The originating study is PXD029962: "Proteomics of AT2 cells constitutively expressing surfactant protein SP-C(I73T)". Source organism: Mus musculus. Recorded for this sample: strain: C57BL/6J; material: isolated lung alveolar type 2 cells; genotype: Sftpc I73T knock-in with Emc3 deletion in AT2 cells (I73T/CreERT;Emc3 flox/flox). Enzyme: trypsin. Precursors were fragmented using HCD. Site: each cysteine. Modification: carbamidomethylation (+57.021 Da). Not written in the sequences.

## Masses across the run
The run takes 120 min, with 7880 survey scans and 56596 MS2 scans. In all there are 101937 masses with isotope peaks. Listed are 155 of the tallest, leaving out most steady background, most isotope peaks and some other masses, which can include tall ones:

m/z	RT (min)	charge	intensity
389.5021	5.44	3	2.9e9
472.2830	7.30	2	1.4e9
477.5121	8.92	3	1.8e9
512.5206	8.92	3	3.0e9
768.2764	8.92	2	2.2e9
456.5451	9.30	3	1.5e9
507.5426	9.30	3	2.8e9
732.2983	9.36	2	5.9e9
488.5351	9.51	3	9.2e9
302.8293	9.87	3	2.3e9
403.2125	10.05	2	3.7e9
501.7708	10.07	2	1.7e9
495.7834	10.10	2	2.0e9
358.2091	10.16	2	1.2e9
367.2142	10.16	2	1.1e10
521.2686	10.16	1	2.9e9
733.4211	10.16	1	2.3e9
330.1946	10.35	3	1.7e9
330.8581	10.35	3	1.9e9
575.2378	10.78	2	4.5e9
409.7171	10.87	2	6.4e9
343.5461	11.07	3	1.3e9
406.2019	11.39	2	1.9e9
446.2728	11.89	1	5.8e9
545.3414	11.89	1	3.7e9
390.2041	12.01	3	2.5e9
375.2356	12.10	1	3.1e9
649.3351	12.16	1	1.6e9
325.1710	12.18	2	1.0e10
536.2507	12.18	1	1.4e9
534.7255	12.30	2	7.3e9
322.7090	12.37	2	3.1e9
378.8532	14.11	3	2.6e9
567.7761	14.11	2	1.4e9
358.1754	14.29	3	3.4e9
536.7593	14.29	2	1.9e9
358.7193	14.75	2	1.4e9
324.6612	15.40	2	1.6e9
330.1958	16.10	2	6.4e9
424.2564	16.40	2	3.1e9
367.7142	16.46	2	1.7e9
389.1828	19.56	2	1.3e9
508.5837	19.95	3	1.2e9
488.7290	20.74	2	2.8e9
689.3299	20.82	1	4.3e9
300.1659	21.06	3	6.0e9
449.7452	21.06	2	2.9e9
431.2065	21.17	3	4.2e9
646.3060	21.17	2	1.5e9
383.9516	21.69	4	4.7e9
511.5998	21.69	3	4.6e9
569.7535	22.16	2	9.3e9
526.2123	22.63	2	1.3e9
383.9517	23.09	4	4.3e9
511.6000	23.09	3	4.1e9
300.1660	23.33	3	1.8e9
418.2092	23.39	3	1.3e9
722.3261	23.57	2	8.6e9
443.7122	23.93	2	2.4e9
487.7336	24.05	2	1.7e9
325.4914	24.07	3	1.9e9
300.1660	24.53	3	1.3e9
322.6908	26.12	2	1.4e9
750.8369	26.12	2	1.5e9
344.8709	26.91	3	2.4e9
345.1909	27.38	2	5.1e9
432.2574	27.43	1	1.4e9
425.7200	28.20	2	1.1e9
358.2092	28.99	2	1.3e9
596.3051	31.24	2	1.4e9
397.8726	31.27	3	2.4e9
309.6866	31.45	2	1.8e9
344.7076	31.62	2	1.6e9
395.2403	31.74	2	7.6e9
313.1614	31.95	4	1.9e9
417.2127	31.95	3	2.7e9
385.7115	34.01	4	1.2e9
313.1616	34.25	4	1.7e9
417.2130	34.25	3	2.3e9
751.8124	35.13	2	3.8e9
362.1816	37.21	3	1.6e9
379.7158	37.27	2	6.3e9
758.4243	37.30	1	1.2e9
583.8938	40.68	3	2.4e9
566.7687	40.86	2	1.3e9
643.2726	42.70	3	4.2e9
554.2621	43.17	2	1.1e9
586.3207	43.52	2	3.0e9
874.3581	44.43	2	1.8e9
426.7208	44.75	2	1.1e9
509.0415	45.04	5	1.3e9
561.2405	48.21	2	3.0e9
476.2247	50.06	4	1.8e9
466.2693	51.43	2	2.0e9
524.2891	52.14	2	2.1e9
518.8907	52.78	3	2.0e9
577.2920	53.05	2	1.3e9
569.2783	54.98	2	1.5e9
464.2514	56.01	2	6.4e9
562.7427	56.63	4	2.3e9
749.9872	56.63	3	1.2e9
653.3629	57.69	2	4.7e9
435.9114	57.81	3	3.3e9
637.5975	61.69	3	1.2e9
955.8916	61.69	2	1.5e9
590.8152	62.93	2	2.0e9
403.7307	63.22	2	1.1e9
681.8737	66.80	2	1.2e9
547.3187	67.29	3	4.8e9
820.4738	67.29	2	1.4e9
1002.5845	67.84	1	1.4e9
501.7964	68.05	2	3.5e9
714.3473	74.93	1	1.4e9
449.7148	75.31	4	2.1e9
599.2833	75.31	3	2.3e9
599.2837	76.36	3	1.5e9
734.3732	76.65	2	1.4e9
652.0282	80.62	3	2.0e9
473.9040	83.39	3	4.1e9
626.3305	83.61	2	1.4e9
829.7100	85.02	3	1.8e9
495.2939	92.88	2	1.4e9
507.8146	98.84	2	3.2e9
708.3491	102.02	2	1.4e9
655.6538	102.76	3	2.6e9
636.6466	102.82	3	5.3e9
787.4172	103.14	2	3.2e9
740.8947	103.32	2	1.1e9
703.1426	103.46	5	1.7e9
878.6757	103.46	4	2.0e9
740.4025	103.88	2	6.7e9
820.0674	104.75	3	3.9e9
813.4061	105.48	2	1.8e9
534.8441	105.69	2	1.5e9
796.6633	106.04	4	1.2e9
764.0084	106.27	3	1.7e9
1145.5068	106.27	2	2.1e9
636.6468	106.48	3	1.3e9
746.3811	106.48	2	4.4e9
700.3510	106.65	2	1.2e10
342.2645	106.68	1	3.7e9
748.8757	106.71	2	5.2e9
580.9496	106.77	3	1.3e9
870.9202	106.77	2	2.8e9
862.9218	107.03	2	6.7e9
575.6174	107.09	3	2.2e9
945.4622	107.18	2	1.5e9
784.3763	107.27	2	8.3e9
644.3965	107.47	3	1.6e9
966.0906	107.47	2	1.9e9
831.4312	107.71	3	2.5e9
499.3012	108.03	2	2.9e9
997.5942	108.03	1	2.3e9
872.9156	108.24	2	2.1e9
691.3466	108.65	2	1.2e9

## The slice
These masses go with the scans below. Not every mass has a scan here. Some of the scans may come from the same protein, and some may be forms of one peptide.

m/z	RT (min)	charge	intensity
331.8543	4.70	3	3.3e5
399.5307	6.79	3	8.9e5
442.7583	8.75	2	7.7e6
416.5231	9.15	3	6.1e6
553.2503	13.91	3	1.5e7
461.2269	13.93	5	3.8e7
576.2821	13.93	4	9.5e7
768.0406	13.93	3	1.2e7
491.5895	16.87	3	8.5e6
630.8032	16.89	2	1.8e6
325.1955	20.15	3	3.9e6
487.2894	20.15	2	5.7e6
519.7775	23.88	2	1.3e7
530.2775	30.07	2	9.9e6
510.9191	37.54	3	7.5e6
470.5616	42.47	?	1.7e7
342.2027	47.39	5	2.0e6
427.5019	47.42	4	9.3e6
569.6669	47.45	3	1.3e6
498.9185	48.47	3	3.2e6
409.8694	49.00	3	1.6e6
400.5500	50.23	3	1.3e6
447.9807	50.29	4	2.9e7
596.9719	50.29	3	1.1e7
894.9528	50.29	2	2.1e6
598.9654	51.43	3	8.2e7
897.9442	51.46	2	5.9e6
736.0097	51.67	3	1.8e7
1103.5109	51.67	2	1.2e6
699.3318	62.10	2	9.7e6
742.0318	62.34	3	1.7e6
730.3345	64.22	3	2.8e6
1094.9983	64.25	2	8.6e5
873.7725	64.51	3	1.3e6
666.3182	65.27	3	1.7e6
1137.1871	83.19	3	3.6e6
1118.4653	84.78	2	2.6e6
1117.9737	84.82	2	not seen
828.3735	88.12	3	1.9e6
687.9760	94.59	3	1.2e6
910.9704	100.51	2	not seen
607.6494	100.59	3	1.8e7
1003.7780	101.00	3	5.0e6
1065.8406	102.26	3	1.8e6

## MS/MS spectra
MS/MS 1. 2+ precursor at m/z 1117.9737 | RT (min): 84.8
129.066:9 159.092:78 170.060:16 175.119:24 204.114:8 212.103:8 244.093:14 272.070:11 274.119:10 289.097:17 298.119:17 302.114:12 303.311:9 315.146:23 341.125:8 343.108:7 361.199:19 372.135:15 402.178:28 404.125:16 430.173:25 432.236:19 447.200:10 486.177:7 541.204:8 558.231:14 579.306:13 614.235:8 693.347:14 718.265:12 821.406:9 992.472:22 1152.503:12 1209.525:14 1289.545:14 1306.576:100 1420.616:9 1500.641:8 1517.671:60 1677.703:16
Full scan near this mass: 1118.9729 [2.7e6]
Candidates, best first:
* AGDWQCPNPGCGNQNFAWR - 99%
From: RNA-binding protein EWS (Ewsr1, Q61545)
Ions assigned: 129.066 (b2) | 159.092 (immonium W) | 175.119 (y1) | 212.103 (internal-PN) | 244.093 (b3) | 274.119 (internal-DW-CO) | 289.097 (internal-QC) | 302.114 (internal-DW) | 315.146 (internal-WQ) | 361.199 (y2) | 372.135 (internal-CPN) | 402.178 (a4) | 430.173 (b4) | 432.236 (y3) | 486.177 (internal-PGCGN) | 541.204 (b5-NH3) | 558.231 (b5) | 579.306 (y4) | 614.235 (internal-PGCGNQ) | 693.347 (y5) | 718.265 (b6) | 821.406 (y6) | 992.472 (y8) | 1152.503 (y9) | 1209.525 (y10) | 1289.545 (y11-NH3) | 1306.576 (y11) | 1420.616 (y12) | 1500.641 (y13-NH3) | 1517.671 (y13) | 1677.703 (y14)

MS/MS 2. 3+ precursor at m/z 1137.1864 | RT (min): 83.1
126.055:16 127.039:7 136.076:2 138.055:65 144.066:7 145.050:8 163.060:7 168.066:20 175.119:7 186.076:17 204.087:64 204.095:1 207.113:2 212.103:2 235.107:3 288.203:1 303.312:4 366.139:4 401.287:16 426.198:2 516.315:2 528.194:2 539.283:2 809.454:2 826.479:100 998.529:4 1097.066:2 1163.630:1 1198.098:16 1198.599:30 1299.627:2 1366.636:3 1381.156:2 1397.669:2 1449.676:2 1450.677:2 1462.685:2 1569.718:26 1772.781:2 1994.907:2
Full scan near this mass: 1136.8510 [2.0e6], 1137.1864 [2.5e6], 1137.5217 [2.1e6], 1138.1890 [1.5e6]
Candidates, best first:
* AYVFERN(+1216.42)QSVGDPNVDLIR selected as M+1 - 90%
From: Lysosome membrane protein 2 (Scarb2, O35114)
Ions assigned: 136.076 (immonium Y) | 138.055 (oxonium HexNAc fragment) | 144.066 (oxonium HexNAc fragment) | 168.066 (oxonium HexNAc-2H2O) | 175.119 (y1) | 186.076 (oxonium HexNAc-H2O) | 204.087 (oxonium HexNAc) | 207.113 (a2) | 212.103 (internal-PN) | 235.107 (b2) | 288.203 (y2) | 366.139 (oxonium HexHexNAc) | 401.287 (y3) | 426.198 (internal-DPNV) | 516.315 (y4) | 528.194 (oxonium Hex2HexNAc) | 539.283 (internal-PNVDL) | 809.454 (y7-NH3) | 826.479 (y7) | 998.529 (y9) | 1198.098 (Y1++) | 1198.599 (Y1++ iso1) | 1299.627 (Y2++) | 1366.636 (b12)

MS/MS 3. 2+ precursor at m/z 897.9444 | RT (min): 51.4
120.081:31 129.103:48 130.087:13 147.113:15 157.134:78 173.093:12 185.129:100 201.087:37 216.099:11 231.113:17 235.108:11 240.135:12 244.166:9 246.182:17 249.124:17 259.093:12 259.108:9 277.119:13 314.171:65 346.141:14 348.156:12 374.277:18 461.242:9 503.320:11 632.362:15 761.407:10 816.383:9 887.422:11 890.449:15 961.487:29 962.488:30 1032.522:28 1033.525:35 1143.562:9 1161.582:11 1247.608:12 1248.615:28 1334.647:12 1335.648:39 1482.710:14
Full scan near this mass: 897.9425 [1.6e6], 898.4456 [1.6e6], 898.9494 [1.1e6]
Candidates, best first:
* LAEFSSQAAEEEEKVK - 99%
From: Myosin-14 (Myh14, Q6URW6)
Ions assigned: 120.081 (immonium F) | 129.103 (y1-H2O) | 130.087 (y1-NH3) | 147.113 (y1) | 157.134 (a2) | 173.093 (internal-AE-CO) | 185.129 (b2) | 201.087 (internal-AE) | 216.099 (internal-SQ) | 235.108 (internal-FS) | 246.182 (y2) | 249.124 (internal-EF-CO) | 259.093 (internal-EE) | 259.108 (internal-EF-H2O) | 277.119 (internal-EF) | 314.171 (b3) | 348.156 (internal-AEF) | 374.277 (y3) | 461.242 (b4) | 503.320 (y4) | 632.362 (y5) | 761.407 (y6) | 816.383 (b8-H2O) | 887.422 (b9-H2O) | 890.449 (y7) | 961.487 (y8) | 962.488 (y8 iso1) | 1032.522 (y9) | 1033.525 (y9 iso1) | 1143.562 (y10-NH3) | 1247.608 (y11) | 1334.647 (y12)

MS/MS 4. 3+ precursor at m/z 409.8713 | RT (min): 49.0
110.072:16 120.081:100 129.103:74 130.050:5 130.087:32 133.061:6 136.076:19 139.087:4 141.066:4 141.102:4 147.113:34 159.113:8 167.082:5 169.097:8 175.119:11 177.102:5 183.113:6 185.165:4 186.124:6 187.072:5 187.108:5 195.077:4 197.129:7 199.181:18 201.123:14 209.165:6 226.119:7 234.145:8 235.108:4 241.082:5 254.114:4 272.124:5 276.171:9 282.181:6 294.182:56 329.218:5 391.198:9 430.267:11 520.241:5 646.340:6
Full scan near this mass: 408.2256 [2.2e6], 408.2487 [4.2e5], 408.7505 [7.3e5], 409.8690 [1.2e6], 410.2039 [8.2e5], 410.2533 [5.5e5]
Candidates, best first: no reliable match

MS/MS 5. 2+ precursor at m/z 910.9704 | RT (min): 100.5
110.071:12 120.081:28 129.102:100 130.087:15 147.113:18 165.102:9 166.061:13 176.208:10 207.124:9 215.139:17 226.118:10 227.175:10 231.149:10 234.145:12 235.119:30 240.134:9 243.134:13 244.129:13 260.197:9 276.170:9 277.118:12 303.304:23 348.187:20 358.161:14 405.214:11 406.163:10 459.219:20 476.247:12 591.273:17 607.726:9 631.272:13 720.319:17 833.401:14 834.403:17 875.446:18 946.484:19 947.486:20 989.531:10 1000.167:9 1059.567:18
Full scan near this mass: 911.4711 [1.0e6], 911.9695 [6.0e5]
Candidates, best first:
* KFEEDLLLLEDQNSK - 99%
From: Myosin-14 (Myh14, Q6URW6)
Ions assigned: 120.081 (immonium F) | 129.102 (y1-H2O) | 130.087 (y1-NH3) | 147.113 (y1) | 234.145 (y2) | 276.170 (b2) | 348.187 (y3) | 358.161 (internal-EDL) | 405.214 (b3) | 406.163 (internal-FEE) | 459.219 (y4-NH3) | 476.247 (y4) | 591.273 (y5) | 631.272 (b5-H2O) | 720.319 (y6) | 833.401 (y7) | 875.446 (b7) | 946.484 (y8) | 947.486 (y8 iso1) | 1059.567 (y9)

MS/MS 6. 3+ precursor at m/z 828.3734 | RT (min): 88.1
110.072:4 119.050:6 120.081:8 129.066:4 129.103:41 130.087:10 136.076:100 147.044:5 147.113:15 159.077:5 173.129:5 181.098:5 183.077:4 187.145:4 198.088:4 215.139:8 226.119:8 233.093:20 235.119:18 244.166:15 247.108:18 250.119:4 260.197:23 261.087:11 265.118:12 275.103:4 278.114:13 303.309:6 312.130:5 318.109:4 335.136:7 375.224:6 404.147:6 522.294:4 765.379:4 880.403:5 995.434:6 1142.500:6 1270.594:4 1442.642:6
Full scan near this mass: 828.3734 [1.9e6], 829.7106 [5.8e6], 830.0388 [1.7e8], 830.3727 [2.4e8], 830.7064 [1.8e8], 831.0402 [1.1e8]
Candidates, best first:
* YNGTGGQSIYGDKFDDENFDLK - 99%
From: E3 SUMO-protein ligase RanBP2 (Ranbp2, Q9ERU9)
Ions assigned: 120.081 (immonium F) | 129.103 (y1-H2O) | 130.087 (y1-NH3) | 136.076 (immonium Y) | 147.113 (y1) | 159.077 (internal-GT) | 250.119 (a2) | 260.197 (y2) | 261.087 (b2-NH3) | 278.114 (b2) | 318.109 (b3-NH3) | 335.136 (b3) | 375.224 (y3) | 522.294 (y4) | 765.379 (y6) | 880.403 (y7) | 995.434 (y8) | 1142.500 (y9) | 1270.594 (y10) | 1442.642 (y12)

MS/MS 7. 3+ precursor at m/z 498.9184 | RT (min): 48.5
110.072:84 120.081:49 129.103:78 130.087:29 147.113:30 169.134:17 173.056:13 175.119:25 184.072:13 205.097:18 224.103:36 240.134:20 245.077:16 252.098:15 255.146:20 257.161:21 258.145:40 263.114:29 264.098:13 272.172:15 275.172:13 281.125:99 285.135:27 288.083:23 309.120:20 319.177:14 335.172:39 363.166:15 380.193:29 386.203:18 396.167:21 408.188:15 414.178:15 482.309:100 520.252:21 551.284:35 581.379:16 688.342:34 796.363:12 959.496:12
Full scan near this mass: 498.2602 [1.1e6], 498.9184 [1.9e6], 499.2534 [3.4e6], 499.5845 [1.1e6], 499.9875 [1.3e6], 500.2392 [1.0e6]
Candidates, best first:
* GD(-18.01)GPVQGTIHFEQK - 50%
* GDGPVQGT(-18.01)IHFEQK - 5%
Localization is not certain.
From: Superoxide dismutase [Cu-Zn] (Sod1, P08228), if the peptide is right
Ions assigned (top candidate): 110.072 (immonium H) | 120.081 (immonium F) | 129.103 (y1-H2O) | 130.087 (y1-NH3) | 147.113 (y1) | 184.072 (a3) | 252.098 (internal-D(-18.01)GP) | 257.161 (y2-H2O) | 258.145 (y2-NH3) | 275.172 (y2) | 281.125 (a4) | 309.120 (b4) | 380.193 (a5) | 386.203 (y3-H2O) | 396.167 (internal-HFE-H2O) | 408.188 (b5) | 414.178 (internal-HFE) | 551.284 (y4) | 688.342 (y5) | 959.496 (y8)

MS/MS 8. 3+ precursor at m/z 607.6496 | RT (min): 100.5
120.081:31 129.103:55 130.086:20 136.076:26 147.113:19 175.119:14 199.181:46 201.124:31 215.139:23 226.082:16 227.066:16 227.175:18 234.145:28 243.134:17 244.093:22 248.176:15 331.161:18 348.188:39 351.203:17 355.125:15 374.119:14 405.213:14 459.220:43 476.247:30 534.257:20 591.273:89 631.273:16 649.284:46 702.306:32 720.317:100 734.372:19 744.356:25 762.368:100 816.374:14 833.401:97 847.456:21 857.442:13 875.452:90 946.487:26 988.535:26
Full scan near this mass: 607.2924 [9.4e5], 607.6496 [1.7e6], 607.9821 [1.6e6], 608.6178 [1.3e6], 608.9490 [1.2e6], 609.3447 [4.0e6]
Same neutral mass as scan 5, in a different charge state and at about the same time. Shared peaks include scan 5's y1, y2, y3, y4, y5, y6, y7 and y8.
Candidates, best first:
* KFEEDLLLLEDQNSK - 99%
From: Myosin-14 (Myh14, Q6URW6)
Ions assigned: 120.081 (immonium F) | 129.103 (y1-H2O) | 130.086 (y1-NH3) | 147.113 (y1) | 199.181 (internal-LL-CO) | 215.139 (internal-LE-CO) | 227.175 (internal-LL) | 234.145 (y2) | 243.134 (internal-LE) | 244.093 (internal-DQ) | 248.176 (a2) | 331.161 (y3-NH3) | 348.188 (y3) | 374.119 (internal-EED) | 405.213 (b3) | 459.220 (y4-NH3) | 476.247 (y4) | 534.257 (b4) | 591.273 (y5) | 631.273 (b5-H2O) | 649.284 (b5) | 702.306 (y6-H2O) | 720.317 (y6) | 734.372 (a6) | 744.356 (b6-H2O) | 762.368 (b6) | 816.374 (y7-NH3) | 833.401 (y7) | 847.456 (a7) | 857.442 (b7-H2O) | 875.452 (b7) | 946.487 (y8) | 988.535 (b8)

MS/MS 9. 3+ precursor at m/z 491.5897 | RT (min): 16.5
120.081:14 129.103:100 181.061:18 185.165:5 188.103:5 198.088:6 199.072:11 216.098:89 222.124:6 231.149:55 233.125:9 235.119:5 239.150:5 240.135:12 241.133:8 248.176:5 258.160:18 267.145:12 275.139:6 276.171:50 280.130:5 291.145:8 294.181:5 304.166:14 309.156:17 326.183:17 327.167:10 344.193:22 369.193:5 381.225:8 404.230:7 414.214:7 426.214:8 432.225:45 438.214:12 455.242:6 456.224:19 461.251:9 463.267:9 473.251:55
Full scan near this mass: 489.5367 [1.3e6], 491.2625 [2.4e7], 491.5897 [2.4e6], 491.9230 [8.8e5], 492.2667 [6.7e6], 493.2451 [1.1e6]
Candidates, best first:
* VIPENGPAAQDPHK - 60%
From: 2-oxoglutarate dehydrogenase complex component E1 (Ogdh, Q60597), if the peptide is right
Ions assigned: 129.103 (y1-H2O) | 185.165 (a2) | 267.145 (y2-NH3) | 381.225 (y3) | 432.225 (y8++)

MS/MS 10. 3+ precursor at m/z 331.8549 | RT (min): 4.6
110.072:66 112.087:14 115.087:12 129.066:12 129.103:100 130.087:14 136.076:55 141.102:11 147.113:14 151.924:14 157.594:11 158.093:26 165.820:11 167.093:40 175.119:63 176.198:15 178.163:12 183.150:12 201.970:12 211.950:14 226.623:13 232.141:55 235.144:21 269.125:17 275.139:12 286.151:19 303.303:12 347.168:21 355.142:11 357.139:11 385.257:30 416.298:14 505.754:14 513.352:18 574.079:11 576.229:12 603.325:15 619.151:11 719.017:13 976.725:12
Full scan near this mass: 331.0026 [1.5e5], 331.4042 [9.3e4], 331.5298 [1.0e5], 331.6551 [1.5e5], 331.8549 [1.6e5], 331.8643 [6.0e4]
Candidates, best first:
* KYVQKDGR - 98%
From: Four and a half LIM domains protein 1 (Fhl1, P97447)
Ions assigned: 112.087 (immonium R-NH3) | 136.076 (immonium Y) | 158.093 (y1-NH3) | 175.119 (y1) | 232.141 (y2) | 275.139 (b2-NH3) | 347.168 (y3) | 603.325 (y5)

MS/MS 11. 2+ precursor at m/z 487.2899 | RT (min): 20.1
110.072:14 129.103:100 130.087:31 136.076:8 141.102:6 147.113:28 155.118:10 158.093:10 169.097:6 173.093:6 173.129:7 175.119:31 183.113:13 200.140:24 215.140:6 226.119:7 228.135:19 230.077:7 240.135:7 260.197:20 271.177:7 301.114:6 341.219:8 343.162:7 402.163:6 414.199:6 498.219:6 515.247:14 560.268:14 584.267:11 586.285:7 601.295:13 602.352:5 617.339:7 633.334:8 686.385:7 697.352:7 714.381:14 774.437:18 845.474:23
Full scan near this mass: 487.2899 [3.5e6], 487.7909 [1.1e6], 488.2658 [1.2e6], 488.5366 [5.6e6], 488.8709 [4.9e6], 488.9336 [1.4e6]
Candidates, best first:
* KATADNLIK - 99%
From: Enoyl-CoA delta isomerase 1, mitochondrial (Eci1, P42125)
Ions assigned: 129.103 (y1-H2O) | 130.087 (y1-NH3) | 147.113 (y1) | 183.113 (b2-NH3) | 200.140 (b2) | 260.197 (y2) | 301.114 (internal-ADN) | 341.219 (internal-NLI) | 343.162 (internal-DNL) | 402.163 (internal-TADN) | 414.199 (internal-ADNL) | 584.267 (b6-NH3) | 601.295 (b6) | 602.352 (y5) | 686.385 (a7) | 697.352 (b7-NH3) | 714.381 (b7) | 774.437 (y7) | 845.474 (y8)

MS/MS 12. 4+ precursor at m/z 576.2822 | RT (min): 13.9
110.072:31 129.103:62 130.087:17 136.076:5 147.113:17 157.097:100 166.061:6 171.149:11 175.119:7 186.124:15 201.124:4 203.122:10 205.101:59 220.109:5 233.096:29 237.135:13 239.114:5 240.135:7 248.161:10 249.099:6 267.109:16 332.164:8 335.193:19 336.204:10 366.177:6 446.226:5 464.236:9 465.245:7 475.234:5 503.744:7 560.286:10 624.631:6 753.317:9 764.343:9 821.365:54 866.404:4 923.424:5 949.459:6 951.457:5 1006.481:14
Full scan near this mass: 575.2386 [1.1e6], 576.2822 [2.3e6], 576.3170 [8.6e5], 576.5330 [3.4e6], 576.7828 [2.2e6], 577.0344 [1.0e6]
Candidates, best first:
* TMVVHEKQDDLGKGGNEESTK - 99%
From: Superoxide dismutase [Cu-Zn] (Sod1, P08228)
Ions assigned: 110.072 (immonium H) | 129.103 (y1-H2O) | 130.087 (y1-NH3) | 147.113 (y1) | 186.124 (internal-GK) | 205.101 (a2) | 233.096 (b2) | 237.135 (internal-VH) | 239.114 (internal-HE-CO) | 248.161 (y2) | 249.099 (internal-HE-H2O) | 267.109 (internal-HE) | 332.164 (b3) | 335.193 (y3) | 336.204 (internal-VVH) | 366.177 (internal-VHE) | 446.226 (y4-H2O) | 464.236 (y4) | 465.245 (internal-VVHE) | 475.234 (y9++) | 503.744 (y10++) | 560.286 (y11++) | 624.631 (y17+++) | 764.343 (y7) | 821.365 (y8) | 949.459 (y9) | 1006.481 (y10)

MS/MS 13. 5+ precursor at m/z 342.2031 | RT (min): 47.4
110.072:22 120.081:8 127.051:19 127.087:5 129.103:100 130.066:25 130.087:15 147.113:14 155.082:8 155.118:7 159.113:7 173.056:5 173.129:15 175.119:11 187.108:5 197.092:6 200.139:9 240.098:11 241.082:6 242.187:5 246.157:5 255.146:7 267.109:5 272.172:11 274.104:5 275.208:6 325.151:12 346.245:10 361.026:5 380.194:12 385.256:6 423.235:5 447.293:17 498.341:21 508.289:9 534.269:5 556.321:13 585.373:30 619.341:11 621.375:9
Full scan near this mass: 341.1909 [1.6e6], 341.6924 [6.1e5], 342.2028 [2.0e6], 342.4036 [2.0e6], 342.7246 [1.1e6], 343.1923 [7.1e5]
Candidates, best first:
* IKIEHPGLSIGDTAKK - 90%
From: High mobility group protein B2 (Hmgb2, P30681)
Ions assigned: 110.072 (immonium H) | 129.103 (y1-H2O) | 130.087 (y1-NH3) | 147.113 (y1) | 242.187 (b2) | 274.104 (internal-GDT) | 275.208 (y2) | 346.245 (y3) | 380.194 (internal-IEH) | 447.293 (y4) | 508.289 (internal-KIEH) | 619.341 (y6) | 621.375 (b5)

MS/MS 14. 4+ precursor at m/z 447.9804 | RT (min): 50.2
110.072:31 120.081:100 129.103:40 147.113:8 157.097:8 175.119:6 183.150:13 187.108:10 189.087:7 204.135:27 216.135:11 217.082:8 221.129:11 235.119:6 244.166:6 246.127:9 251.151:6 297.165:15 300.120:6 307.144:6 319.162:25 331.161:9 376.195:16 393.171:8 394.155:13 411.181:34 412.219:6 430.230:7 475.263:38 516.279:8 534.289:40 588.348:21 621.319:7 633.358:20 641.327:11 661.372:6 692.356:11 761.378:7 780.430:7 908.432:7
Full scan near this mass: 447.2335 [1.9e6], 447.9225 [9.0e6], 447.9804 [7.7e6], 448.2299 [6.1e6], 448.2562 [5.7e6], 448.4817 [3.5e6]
Candidates, best first:
* CLHPLASETFVSKDGK - 99%
From: Four and a half LIM domains protein 1 (Fhl1, P97447)
Ions assigned: 110.072 (immonium H) | 120.081 (immonium F) | 129.103 (y1-H2O) | 147.113 (y1) | 187.108 (y2-NH3) | 189.087 (internal-SE-CO) | 204.135 (y2) | 216.135 (internal-SK) | 217.082 (internal-SE) | 235.119 (internal-HP) | 246.127 (a2) | 251.151 (internal-LH) | 319.162 (y3) | 331.161 (internal-SKD) | 393.171 (b3-H2O) | 411.181 (b3) | 430.230 (y4-NH3) | 516.279 (y5-H2O) | 534.289 (y5) | 621.319 (b5) | 633.358 (y6) | 692.356 (b6) | 761.378 (b7-H2O) | 780.430 (y7) | 908.432 (b8)

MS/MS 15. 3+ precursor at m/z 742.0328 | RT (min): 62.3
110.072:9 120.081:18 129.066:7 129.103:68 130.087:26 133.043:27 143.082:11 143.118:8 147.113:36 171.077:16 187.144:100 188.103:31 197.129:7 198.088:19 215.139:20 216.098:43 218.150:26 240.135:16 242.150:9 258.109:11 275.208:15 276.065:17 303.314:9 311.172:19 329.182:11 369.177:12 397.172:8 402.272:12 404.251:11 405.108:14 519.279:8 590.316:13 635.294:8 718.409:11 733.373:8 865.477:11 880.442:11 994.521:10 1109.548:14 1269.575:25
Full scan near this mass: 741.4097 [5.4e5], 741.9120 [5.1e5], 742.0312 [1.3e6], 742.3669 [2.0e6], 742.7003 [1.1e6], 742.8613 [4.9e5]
Candidates, best first:
* NTLQEGVASGSDGKFSEDALAK - 90%
From: Leucine-rich repeat serine/threonine-protein kinase 2 (Lrrk2, Q5S006)
Ions assigned: 120.081 (immonium F) | 129.103 (y1-H2O) | 130.087 (y1-NH3) | 147.113 (y1) | 188.103 (a2) | 198.088 (b2-H2O) | 216.098 (b2) | 218.150 (y2) | 311.172 (b3-H2O) | 329.182 (b3) | 402.272 (y4) | 733.373 (y7) | 880.442 (y8)

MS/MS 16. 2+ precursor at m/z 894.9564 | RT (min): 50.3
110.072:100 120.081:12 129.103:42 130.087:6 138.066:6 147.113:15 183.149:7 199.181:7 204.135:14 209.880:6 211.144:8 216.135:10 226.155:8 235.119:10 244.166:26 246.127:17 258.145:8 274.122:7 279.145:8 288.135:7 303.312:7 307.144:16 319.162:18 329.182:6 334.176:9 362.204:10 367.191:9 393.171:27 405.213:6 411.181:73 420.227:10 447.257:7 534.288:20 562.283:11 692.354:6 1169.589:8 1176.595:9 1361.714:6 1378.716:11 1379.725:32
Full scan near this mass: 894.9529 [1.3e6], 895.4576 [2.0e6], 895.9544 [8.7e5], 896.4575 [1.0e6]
The same neutral mass as scan 14, in a different charge state and at about the same time. Recurring here: that scan's b3, b6, y1, y2, y3 and y5.
Candidates, best first:
* CLHPLASETFVSKDGK - 99%
From: Four and a half LIM domains protein 1 (Fhl1, P97447)
Ions assigned: 110.072 (immonium H) | 120.081 (immonium F) | 129.103 (y1-H2O) | 130.087 (y1-NH3) | 147.113 (y1) | 183.149 (internal-PL-CO) | 204.135 (y2) | 211.144 (internal-PL) | 216.135 (internal-SK) | 235.119 (internal-HP) | 246.127 (a2) | 274.122 (b2) | 319.162 (y3) | 334.176 (internal-FVS) | 393.171 (b3-H2O) | 411.181 (b3) | 447.257 (y4) | 534.288 (y5) | 692.354 (b6) | 1378.716 (y13)

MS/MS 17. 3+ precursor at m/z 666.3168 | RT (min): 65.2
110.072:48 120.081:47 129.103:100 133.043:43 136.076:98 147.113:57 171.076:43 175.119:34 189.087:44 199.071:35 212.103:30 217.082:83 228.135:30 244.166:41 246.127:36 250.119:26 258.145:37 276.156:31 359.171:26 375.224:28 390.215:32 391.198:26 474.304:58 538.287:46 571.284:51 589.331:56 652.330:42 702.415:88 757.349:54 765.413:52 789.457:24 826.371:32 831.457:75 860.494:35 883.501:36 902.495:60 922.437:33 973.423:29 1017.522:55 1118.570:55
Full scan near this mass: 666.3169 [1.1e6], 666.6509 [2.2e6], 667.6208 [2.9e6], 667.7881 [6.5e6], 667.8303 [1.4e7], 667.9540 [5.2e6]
Candidates, best first:
* LRGEDGESECVINYVEK - 99%
From: Cytosolic 10-formyltetrahydrofolate dehydrogenase (Aldh1l1, Q8R0Y6)
Ions assigned: 129.103 (y1-H2O) | 133.043 (immonium C(cam)) | 136.076 (immonium Y) | 147.113 (y1) | 258.145 (y2-H2O) | 276.156 (y2) | 375.224 (y3) | 391.198 (internal-INY) | 538.287 (y4) | 571.284 (b5) | 652.330 (y5) | 757.349 (b7) | 765.413 (y6) | 826.371 (b8-H2O) | 973.423 (b9)

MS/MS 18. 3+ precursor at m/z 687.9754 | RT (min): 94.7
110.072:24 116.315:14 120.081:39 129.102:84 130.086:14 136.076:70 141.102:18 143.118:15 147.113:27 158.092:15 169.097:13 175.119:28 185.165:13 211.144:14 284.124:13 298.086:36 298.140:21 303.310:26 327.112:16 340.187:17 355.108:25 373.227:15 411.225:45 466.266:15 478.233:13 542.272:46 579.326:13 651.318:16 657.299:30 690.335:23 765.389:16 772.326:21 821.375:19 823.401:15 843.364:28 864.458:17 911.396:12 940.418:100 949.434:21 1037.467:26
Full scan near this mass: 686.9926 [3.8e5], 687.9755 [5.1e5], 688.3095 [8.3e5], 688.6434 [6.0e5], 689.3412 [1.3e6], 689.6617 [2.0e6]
Candidates, best first:
* KMLYDMENPPADDYFGR - 99%
From: Lipoma-preferred partner homolog (Lpp, Q8BFW7)
Ions assigned: 120.081 (immonium F) | 136.076 (immonium Y) | 141.102 (internal-PA-CO) | 158.092 (y1-NH3) | 169.097 (internal-PA) | 175.119 (y1) | 284.124 (internal-PAD) | 373.227 (b3) | 542.272 (y4) | 651.318 (b5) | 657.299 (y5) | 772.326 (y6) | 843.364 (y7) | 911.396 (b7) | 940.418 (y8) | 1037.467 (y9)

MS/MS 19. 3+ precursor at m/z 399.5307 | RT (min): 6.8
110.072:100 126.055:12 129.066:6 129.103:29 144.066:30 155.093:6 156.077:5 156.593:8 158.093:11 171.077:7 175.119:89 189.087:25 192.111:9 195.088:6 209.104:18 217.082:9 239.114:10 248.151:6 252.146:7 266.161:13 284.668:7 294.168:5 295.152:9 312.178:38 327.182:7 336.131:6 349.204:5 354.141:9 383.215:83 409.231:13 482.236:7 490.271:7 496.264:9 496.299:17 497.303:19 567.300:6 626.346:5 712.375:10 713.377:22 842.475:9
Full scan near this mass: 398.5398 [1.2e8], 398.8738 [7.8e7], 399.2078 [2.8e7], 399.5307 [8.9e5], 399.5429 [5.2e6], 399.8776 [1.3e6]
Candidates, best first:
* LNSNNSASPHR - 99%
From: E3 SUMO-protein ligase RanBP2 (Ranbp2, Q9ERU9)
Ions assigned: 110.072 (immonium H) | 156.593 (y2++) | 158.093 (y1-NH3) | 175.119 (y1) | 294.168 (y2-H2O) | 295.152 (y2-NH3) | 312.178 (y2) | 409.231 (y3) | 496.264 (y4) | 567.300 (y5)
Likely co-fragmented peptide: DTHKSEIAHR (3+, m/z 398.54): 217.082 (b2) | 354.141 (b3) | 383.215 (y3) | 482.236 (b4) | 496.299 (y4) | 712.375 (y6)

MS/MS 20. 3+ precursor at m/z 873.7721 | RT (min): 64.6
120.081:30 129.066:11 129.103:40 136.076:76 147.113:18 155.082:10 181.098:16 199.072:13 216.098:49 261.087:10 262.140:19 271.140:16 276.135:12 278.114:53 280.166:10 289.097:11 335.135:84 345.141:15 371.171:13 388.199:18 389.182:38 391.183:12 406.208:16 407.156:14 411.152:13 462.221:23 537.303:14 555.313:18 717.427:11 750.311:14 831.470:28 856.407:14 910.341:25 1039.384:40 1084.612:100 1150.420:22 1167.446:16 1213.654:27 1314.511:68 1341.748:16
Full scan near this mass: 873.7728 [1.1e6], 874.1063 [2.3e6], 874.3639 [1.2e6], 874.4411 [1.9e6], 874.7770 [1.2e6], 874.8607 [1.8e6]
Candidates, best first:
* TNETEYQDPTVKEPGVNTTLQVR - 90%
From: Calcium uptake protein 2, mitochondrial (Micu2, Q8CD10)
Ions assigned: 136.076 (immonium Y) | 199.072 (b2-NH3) | 216.098 (b2) | 271.140 (internal-GVN) | 345.141 (b3) | 407.156 (internal-YQD) | 555.313 (internal-PTVKE) | 717.427 (y6) | 831.470 (y7) | 1084.612 (y10) | 1213.654 (y11) | 1341.748 (y12)
Likely co-fragmented peptide: YNGVFQECCQAEDK (2+, m/z 874.36): 147.113 (y1) | 262.140 (y2) | 278.114 (b2) | 335.135 (b3) | 391.183 (y3) | 462.221 (y4) | 750.311 (y6) | 910.341 (y7) | 1039.384 (y8) | 1167.446 (y9) | 1314.511 (y10)

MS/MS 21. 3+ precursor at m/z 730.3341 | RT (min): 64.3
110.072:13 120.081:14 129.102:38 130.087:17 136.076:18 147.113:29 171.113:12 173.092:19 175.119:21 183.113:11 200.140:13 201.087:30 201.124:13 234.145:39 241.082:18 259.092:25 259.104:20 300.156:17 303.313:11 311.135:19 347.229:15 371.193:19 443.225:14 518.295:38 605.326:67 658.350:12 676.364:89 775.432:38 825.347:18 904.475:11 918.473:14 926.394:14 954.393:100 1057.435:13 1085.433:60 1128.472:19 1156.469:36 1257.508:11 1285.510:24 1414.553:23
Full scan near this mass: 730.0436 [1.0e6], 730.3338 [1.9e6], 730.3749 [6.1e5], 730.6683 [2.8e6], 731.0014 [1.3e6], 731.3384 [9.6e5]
Candidates, best first:
* (-17.03)-QAQQDRDEMAEEVASGNLSK - 99%
From: Myosin-14 (Myh14, Q6URW6)
Ions assigned: 129.102 (y1-H2O) | 130.087 (y1-NH3) | 147.113 (y1) | 171.113 (internal-VA) | 173.092 (internal-AE-CO) | 183.113 (internal-LS-H2O) | 201.087 (internal-AE) | 201.124 (internal-LS) | 234.145 (y2) | 241.082 (internal-EE-H2O) | 259.092 (internal-EE) | 259.104 (internal-SGN) | 300.156 (internal-EVA) | 311.135 (b3) | 347.229 (y3) | 518.295 (y5) | 605.326 (y6) | 658.350 (y7-H2O) | 676.364 (y7) | 775.432 (y8) | 825.347 (b7) | 904.475 (y9) | 926.394 (a8) | 954.393 (b8) | 1057.435 (a9) | 1085.433 (b9) | 1128.472 (a10) | 1156.469 (b10) | 1285.510 (b11) | 1414.553 (b12)

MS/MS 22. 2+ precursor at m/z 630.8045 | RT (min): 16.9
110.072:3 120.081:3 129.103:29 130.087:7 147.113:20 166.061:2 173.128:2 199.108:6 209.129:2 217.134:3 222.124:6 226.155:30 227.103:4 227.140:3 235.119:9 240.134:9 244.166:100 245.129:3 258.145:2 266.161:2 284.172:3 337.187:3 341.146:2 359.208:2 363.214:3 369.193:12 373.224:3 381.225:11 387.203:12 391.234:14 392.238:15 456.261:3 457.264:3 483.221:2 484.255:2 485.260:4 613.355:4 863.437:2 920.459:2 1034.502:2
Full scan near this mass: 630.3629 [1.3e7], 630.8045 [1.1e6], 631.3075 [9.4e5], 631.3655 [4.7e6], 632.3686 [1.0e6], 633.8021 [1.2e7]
Candidates, best first:
* PENGPAAQDPHK - 99%
From: 2-oxoglutarate dehydrogenase complex component E1 (Ogdh, Q60597)
Ions assigned: 110.072 (immonium H) | 129.103 (y1-H2O) | 130.087 (y1-NH3) | 147.113 (y1) | 199.108 (a2) | 227.103 (b2) | 266.161 (y2-H2O) | 284.172 (y2) | 341.146 (b3) | 363.214 (y3-H2O) | 381.225 (y3) | 863.437 (y8) | 920.459 (y9) | 1034.502 (y10)

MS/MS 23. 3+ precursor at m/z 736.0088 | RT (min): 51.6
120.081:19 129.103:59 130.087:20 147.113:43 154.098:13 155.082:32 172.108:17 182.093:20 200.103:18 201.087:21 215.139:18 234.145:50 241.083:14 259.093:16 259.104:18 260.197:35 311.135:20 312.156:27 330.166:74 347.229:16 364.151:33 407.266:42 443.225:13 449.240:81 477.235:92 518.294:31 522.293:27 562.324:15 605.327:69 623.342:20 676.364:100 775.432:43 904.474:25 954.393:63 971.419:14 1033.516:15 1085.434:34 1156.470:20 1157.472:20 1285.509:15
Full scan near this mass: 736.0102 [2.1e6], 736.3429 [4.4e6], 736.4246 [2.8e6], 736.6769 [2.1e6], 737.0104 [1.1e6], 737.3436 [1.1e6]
Compared with scan 21, this peptide measures about 17.02 Da heavier. Recurring here: that scan's y1, y2, y3, y5, y6, y7, y8 and y9. Moved by the same mass: scan 21's b8 to 971.419.
Candidates, best first:
* QAQQDRDEMAEEVASGNLSK - 99%
From: Myosin-14 (Myh14, Q6URW6)
Ions assigned: 129.103 (y1-H2O) | 130.087 (y1-NH3) | 147.113 (y1) | 172.108 (a2) | 182.093 (b2-H2O) | 200.103 (b2) | 201.087 (internal-AE) | 234.145 (y2) | 241.083 (internal-EE-H2O) | 259.093 (internal-EE) | 259.104 (internal-SGN) | 311.135 (b3-NH3) | 347.229 (y3) | 518.294 (y5) | 605.327 (y6) | 676.364 (y7) | 775.432 (y8) | 904.474 (y9) | 954.393 (b8-NH3) | 971.419 (b8) | 1033.516 (y10) | 1085.434 (b9-NH3) | 1156.470 (b10-NH3) | 1157.472 (b10-NH3 iso1) | 1285.509 (b11-NH3)

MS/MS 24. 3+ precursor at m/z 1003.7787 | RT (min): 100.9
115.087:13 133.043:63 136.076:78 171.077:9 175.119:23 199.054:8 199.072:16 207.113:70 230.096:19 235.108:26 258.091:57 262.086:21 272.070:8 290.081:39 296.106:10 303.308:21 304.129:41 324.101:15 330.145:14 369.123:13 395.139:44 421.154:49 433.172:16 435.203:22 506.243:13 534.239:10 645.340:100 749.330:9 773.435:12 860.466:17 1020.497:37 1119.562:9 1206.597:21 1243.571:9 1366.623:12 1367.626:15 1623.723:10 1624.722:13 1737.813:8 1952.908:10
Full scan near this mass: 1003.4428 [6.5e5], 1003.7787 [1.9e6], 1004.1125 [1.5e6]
Candidates, best first:
* AYCEPCYINTLEQCSVCSKPIMER selected as M+1 - 70%
* AYCEPCYINTLEQ(+0.98)CSVCSKPIMER - 15%
* AYCEPCYIN(+0.98)TLEQCSVCSKPIMER - 5%
From: Lipoma-preferred partner homolog (Lpp, Q8BFW7)
Ions assigned (top candidate): 133.043 (immonium C(cam)) | 136.076 (immonium Y) | 175.119 (y1) | 207.113 (a2) | 230.096 (internal-PC-CO) | 235.108 (b2) | 258.091 (internal-PC) | 262.086 (internal-CE-CO) | 272.070 (internal-CE-H2O) | 290.081 (internal-CE) | 296.106 (internal-YC-CO) | 324.101 (internal-YC) | 395.139 (b3) | 421.154 (internal-PCY) | 435.203 (y3) | 534.239 (internal-PCYI) | 645.340 (y5) | 749.330 (internal-PCYINT) | 773.435 (y6) | 860.466 (y7) | 1020.497 (y8) | 1119.562 (y9) | 1206.597 (y10) | 1366.623 (y11) | 1367.626 (y11 iso1) | 1623.723 (y13) | 1624.722 (y13 iso1)

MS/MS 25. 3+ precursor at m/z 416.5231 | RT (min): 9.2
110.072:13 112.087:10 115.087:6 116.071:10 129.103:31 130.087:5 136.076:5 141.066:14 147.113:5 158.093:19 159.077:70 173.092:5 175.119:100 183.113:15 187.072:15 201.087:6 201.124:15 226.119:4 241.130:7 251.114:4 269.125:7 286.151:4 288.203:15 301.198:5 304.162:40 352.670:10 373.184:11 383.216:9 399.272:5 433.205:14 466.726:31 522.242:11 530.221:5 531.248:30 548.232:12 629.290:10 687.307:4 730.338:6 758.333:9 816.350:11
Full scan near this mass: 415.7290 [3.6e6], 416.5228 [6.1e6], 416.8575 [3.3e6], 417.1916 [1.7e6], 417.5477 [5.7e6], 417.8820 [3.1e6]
Candidates, best first:
* DAEVERDEER - 99%
From: Myosin-14 (Myh14, Q6URW6)
Ions assigned: 112.087 (immonium R-NH3) | 158.093 (y1-NH3) | 159.077 (a2) | 173.092 (internal-AE-CO) | 175.119 (y1) | 187.072 (b2) | 201.087 (internal-AE) | 286.151 (y2-H2O) | 304.162 (y2) | 352.670 (y5++) | 433.205 (y3) | 466.726 (y7++) | 522.242 (y8-H2O++) | 530.221 (y4-H2O) | 531.248 (y8++) | 548.232 (y4) | 687.307 (y5-NH3) | 816.350 (y6-NH3)

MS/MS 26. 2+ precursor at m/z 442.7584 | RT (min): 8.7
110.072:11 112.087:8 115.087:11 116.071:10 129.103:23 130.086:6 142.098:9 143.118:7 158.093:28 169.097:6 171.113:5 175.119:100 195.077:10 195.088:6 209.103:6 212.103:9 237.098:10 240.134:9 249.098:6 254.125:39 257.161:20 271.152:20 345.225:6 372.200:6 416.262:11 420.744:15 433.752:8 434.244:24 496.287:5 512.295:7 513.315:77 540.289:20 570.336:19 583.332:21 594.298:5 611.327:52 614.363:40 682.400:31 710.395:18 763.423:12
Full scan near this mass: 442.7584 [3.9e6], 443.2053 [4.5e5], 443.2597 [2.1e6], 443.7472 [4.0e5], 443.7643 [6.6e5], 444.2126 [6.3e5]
Candidates, best first:
* NRTPAAVR - 99%
From: Acidic leucine-rich nuclear phosphoprotein 32 family member B (Anp32b, Q9EST5)
Ions assigned: 112.087 (immonium R-NH3) | 143.118 (internal-AV-CO) | 158.093 (y1-NH3) | 169.097 (internal-PA) | 171.113 (internal-AV) | 175.119 (y1) | 240.134 (internal-PAA) | 254.125 (b2-NH3) | 257.161 (y5++) | 271.152 (b2) | 345.225 (y3) | 372.200 (b3) | 416.262 (y4) | 433.752 (parent-H2O++) | 434.244 (parent-NH3++) | 496.287 (y5-NH3) | 512.295 (a5) | 513.315 (y5) | 540.289 (b5) | 583.332 (a6) | 594.298 (b6-NH3) | 611.327 (b6) | 614.363 (y6) | 682.400 (a7) | 710.395 (b7)

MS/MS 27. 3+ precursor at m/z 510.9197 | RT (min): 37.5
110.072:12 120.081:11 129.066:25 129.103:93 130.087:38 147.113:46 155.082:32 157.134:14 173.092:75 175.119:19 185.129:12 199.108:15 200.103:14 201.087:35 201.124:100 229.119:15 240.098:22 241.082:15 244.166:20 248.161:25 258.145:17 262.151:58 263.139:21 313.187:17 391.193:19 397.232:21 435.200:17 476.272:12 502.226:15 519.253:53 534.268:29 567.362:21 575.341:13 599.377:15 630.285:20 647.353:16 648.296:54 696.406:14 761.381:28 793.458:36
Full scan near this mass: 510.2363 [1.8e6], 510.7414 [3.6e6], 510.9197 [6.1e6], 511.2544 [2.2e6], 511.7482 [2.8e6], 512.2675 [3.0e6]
Candidates, best first:
* LAQAEEQLEQESR - 99%
From: Myosin-14 (Myh14, Q6URW6)
Ions assigned: 157.134 (a2) | 175.119 (y1) | 185.129 (b2) | 262.151 (y2) | 313.187 (b3) | 391.193 (y3) | 502.226 (y4-NH3) | 519.253 (y4) | 630.285 (y5-H2O) | 648.296 (y5) | 761.381 (y6)

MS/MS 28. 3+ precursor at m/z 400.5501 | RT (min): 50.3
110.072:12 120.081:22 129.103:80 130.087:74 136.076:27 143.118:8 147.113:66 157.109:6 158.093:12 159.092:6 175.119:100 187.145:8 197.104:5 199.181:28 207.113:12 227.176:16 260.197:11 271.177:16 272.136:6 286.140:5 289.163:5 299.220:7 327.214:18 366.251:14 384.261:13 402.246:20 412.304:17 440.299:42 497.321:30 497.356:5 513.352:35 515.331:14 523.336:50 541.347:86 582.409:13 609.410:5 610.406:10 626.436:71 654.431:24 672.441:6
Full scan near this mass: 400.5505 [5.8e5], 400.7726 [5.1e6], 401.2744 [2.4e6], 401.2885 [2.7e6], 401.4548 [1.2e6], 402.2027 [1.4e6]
Candidates, best first:
* VAYLDKEFSK - 30%
From: GRIP1-associated protein 1 (Gripap1, Q8VD04), if the peptide is right
Ions assigned: 120.081 (immonium F) | 129.103 (y1-H2O) | 130.087 (y1-NH3) | 136.076 (immonium Y) | 143.118 (a2) | 147.113 (y1)

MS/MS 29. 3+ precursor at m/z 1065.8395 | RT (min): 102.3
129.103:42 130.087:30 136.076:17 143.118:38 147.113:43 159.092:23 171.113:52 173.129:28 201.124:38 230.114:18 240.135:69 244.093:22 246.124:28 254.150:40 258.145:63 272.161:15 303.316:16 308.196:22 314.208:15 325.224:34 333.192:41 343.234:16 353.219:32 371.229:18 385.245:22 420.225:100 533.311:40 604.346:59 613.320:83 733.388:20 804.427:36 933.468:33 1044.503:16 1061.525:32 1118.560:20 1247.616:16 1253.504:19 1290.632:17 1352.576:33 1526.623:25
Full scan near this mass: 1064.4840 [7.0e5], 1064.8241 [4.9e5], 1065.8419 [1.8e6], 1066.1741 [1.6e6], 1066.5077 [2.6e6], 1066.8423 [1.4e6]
Candidates, best first:
* VASLLETCKDQGLGDCGTTQQEAEALSWK - 90%
From: Nesprin-2 (Syne2, Q6ZWQ0)
Ions assigned: 129.103 (y1-H2O) | 130.087 (y1-NH3) | 143.118 (a2) | 147.113 (y1) | 159.092 (immonium W) | 171.113 (b2) | 173.129 (internal-SL-CO) | 201.124 (internal-SL) | 230.114 (internal-TQ) | 240.135 (b3-H2O) | 244.093 (internal-DQ) | 254.150 (internal-ASL-H2O) | 258.145 (b3) | 272.161 (internal-ASL) | 314.208 (internal-SLL) | 333.192 (y2) | 343.234 (a4) | 353.219 (b4-H2O) | 371.229 (b4) | 385.245 (internal-ASLL) | 420.225 (y3) | 533.311 (y4) | 604.346 (y5) | 733.388 (y6) | 804.427 (y7) | 933.468 (y8) | 1044.503 (y9-NH3) | 1061.525 (y9) | 1290.632 (y11)

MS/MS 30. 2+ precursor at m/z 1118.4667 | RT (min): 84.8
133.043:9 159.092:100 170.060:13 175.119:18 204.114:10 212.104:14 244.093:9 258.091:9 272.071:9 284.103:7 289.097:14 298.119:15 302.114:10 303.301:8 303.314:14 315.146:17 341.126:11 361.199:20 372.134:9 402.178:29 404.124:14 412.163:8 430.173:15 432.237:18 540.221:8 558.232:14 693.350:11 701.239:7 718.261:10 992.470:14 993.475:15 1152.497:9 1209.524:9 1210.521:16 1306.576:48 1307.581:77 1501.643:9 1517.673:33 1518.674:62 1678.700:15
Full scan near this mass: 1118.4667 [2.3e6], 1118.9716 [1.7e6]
Relative to scan 1, the neutral mass is about 0.99 Da heavier. Shared peaks include that scan's y1, y2, y3, y5, y8, y9, y10 and y11. Shifted by that mass: scan 1's y14 to 1678.700.
Candidates, best first:
* AGDWQCPN(+0.98)PGCGNQNFAWR - 90%
From: RNA-binding protein EWS (Ewsr1, Q61545)
Ions assigned: 133.043 (immonium C(cam)) | 159.092 (immonium W) | 175.119 (y1) | 244.093 (b3) | 258.091 (internal-CP) | 289.097 (internal-QC) | 302.114 (internal-DW) | 315.146 (internal-WQ) | 361.199 (y2) | 372.134 (internal-PGCG) | 402.178 (a4) | 412.163 (b4-H2O) | 430.173 (b4) | 432.237 (y3) | 540.221 (b5-H2O) | 558.232 (b5) | 693.350 (y5) | 701.239 (b6-NH3) | 718.261 (b6) | 992.470 (y8) | 993.475 (y8 iso1) | 1152.497 (y9) | 1209.524 (y10) | 1306.576 (y11) | 1307.581 (y11 iso1) | 1501.643 (y13-NH3) | 1678.700 (y14)

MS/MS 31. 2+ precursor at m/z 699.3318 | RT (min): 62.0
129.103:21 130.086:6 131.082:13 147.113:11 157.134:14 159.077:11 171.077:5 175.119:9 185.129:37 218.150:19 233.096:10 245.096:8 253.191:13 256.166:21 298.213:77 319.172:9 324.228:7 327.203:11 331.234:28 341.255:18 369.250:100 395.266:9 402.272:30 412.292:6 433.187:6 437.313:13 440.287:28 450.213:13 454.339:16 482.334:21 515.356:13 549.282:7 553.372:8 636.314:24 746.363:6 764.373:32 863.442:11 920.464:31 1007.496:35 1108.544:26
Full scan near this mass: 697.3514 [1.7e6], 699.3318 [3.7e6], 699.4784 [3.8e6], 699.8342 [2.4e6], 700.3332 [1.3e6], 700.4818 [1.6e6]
Candidates, best first:
* SAMTSGVQSVMGSR - 99%
From: Perilipin-3 (Plin3, Q9DBG5)
Ions assigned: 131.082 (a2) | 159.077 (b2) | 175.119 (y1) | 319.172 (y3) | 433.187 (y4-NH3) | 450.213 (y4) | 549.282 (y5) | 636.314 (y6) | 746.363 (y7-H2O) | 764.373 (y7) | 863.442 (y8) | 920.464 (y9) | 1007.496 (y10) | 1108.544 (y11)

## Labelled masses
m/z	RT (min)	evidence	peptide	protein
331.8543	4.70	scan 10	KYVQKDGR	Fhl1
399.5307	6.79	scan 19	LNSNNSASPHR	Ranbp2
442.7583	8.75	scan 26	NRTPAAVR	Anp32b
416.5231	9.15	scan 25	DAEVERDEER	Myh14
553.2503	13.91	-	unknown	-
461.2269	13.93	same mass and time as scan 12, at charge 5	TMVVHEKQDDLGKGGNEESTK	Sod1
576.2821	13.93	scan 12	TMVVHEKQDDLGKGGNEESTK	Sod1
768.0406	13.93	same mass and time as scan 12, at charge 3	TMVVHEKQDDLGKGGNEESTK	Sod1
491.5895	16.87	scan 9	VIPENGPAAQDPHK (uncertain)	Ogdh, if the peptide is right
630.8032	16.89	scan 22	PENGPAAQDPHK	Ogdh
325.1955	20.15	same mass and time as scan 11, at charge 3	KATADNLIK	Eci1
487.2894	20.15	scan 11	KATADNLIK	Eci1
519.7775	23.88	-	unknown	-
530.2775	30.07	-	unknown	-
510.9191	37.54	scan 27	LAQAEEQLEQESR	Myh14
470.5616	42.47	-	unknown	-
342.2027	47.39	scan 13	IKIEHPGLSIGDTAKK	Hmgb2
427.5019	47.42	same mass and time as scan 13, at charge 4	IKIEHPGLSIGDTAKK	Hmgb2
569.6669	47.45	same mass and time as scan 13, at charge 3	IKIEHPGLSIGDTAKK	Hmgb2
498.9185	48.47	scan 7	GD(-18.01)GPVQGTIHFEQK (only a guess)	Sod1, if the peptide is right
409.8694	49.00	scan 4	unknown	-
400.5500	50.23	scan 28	VAYLDKEFSK (only a guess)	Gripap1, if the peptide is right
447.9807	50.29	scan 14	CLHPLASETFVSKDGK	Fhl1
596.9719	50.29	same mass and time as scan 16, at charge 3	CLHPLASETFVSKDGK	Fhl1
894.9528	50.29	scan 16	CLHPLASETFVSKDGK	Fhl1
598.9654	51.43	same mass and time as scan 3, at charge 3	LAEFSSQAAEEEEKVK	Myh14
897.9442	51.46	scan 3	LAEFSSQAAEEEEKVK	Myh14
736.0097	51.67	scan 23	QAQQDRDEMAEEVASGNLSK	Myh14
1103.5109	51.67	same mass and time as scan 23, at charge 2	QAQQDRDEMAEEVASGNLSK	Myh14
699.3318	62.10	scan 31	SAMTSGVQSVMGSR	Plin3
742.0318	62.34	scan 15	NTLQEGVASGSDGKFSEDALAK	Lrrk2
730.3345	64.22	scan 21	(-17.03)-QAQQDRDEMAEEVASGNLSK	Myh14
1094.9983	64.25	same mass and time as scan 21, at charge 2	(-17.03)-QAQQDRDEMAEEVASGNLSK	Myh14
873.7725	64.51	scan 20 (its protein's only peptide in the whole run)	TNETEYQDPTVKEPGVNTTLQVR	Micu2 (rests on one peptide)
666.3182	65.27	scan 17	LRGEDGESECVINYVEK	Aldh1l1
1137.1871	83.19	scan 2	AYVFERN(+1216.42)QSVGDPNVDLIR selected as M+1	Scarb2
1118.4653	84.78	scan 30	AGDWQCPN(+0.98)PGCGNQNFAWR	Ewsr1
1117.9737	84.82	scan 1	AGDWQCPNPGCGNQNFAWR	Ewsr1
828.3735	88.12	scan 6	YNGTGGQSIYGDKFDDENFDLK	Ranbp2
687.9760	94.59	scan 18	KMLYDMENPPADDYFGR	Lpp
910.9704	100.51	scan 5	KFEEDLLLLEDQNSK	Myh14
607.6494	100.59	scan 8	KFEEDLLLLEDQNSK	Myh14
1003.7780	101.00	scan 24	AYCEPCYINTLEQCSVCSKPIMER selected as M+1 (modification uncertain)	Lpp
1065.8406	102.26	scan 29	VASLLETCKDQGLGDCGTTQQEAEALSWK	Syne2

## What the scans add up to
- Scans 3, 5, 8, 21, 23, 25 and 27: 5 peptides of Myosin-14 (Myh14, Q6URW6). These scans cover residues 1003-1017, 1029-1044, 1621-1630, 1726-1745 and 1844-1856 of its 2000 residues.
- Scans 6 and 19: 2 peptides of E3 SUMO-protein ligase RanBP2 (Ranbp2, Q9ERU9). These scans cover residues 830-840 and 2959-2980 of its 3053 residues.
- Scans 10, 14 and 16: 2 peptides of Four and a half LIM domains protein 1 (Fhl1, P97447). These scans cover residues 18-25 and 71-86 of its 280 residues.
- Scans 18 and 24: 2 peptides of Lipoma-preferred partner homolog (Lpp, Q8BFW7). These scans cover residues 400-416 and 464-487 of its 613 residues.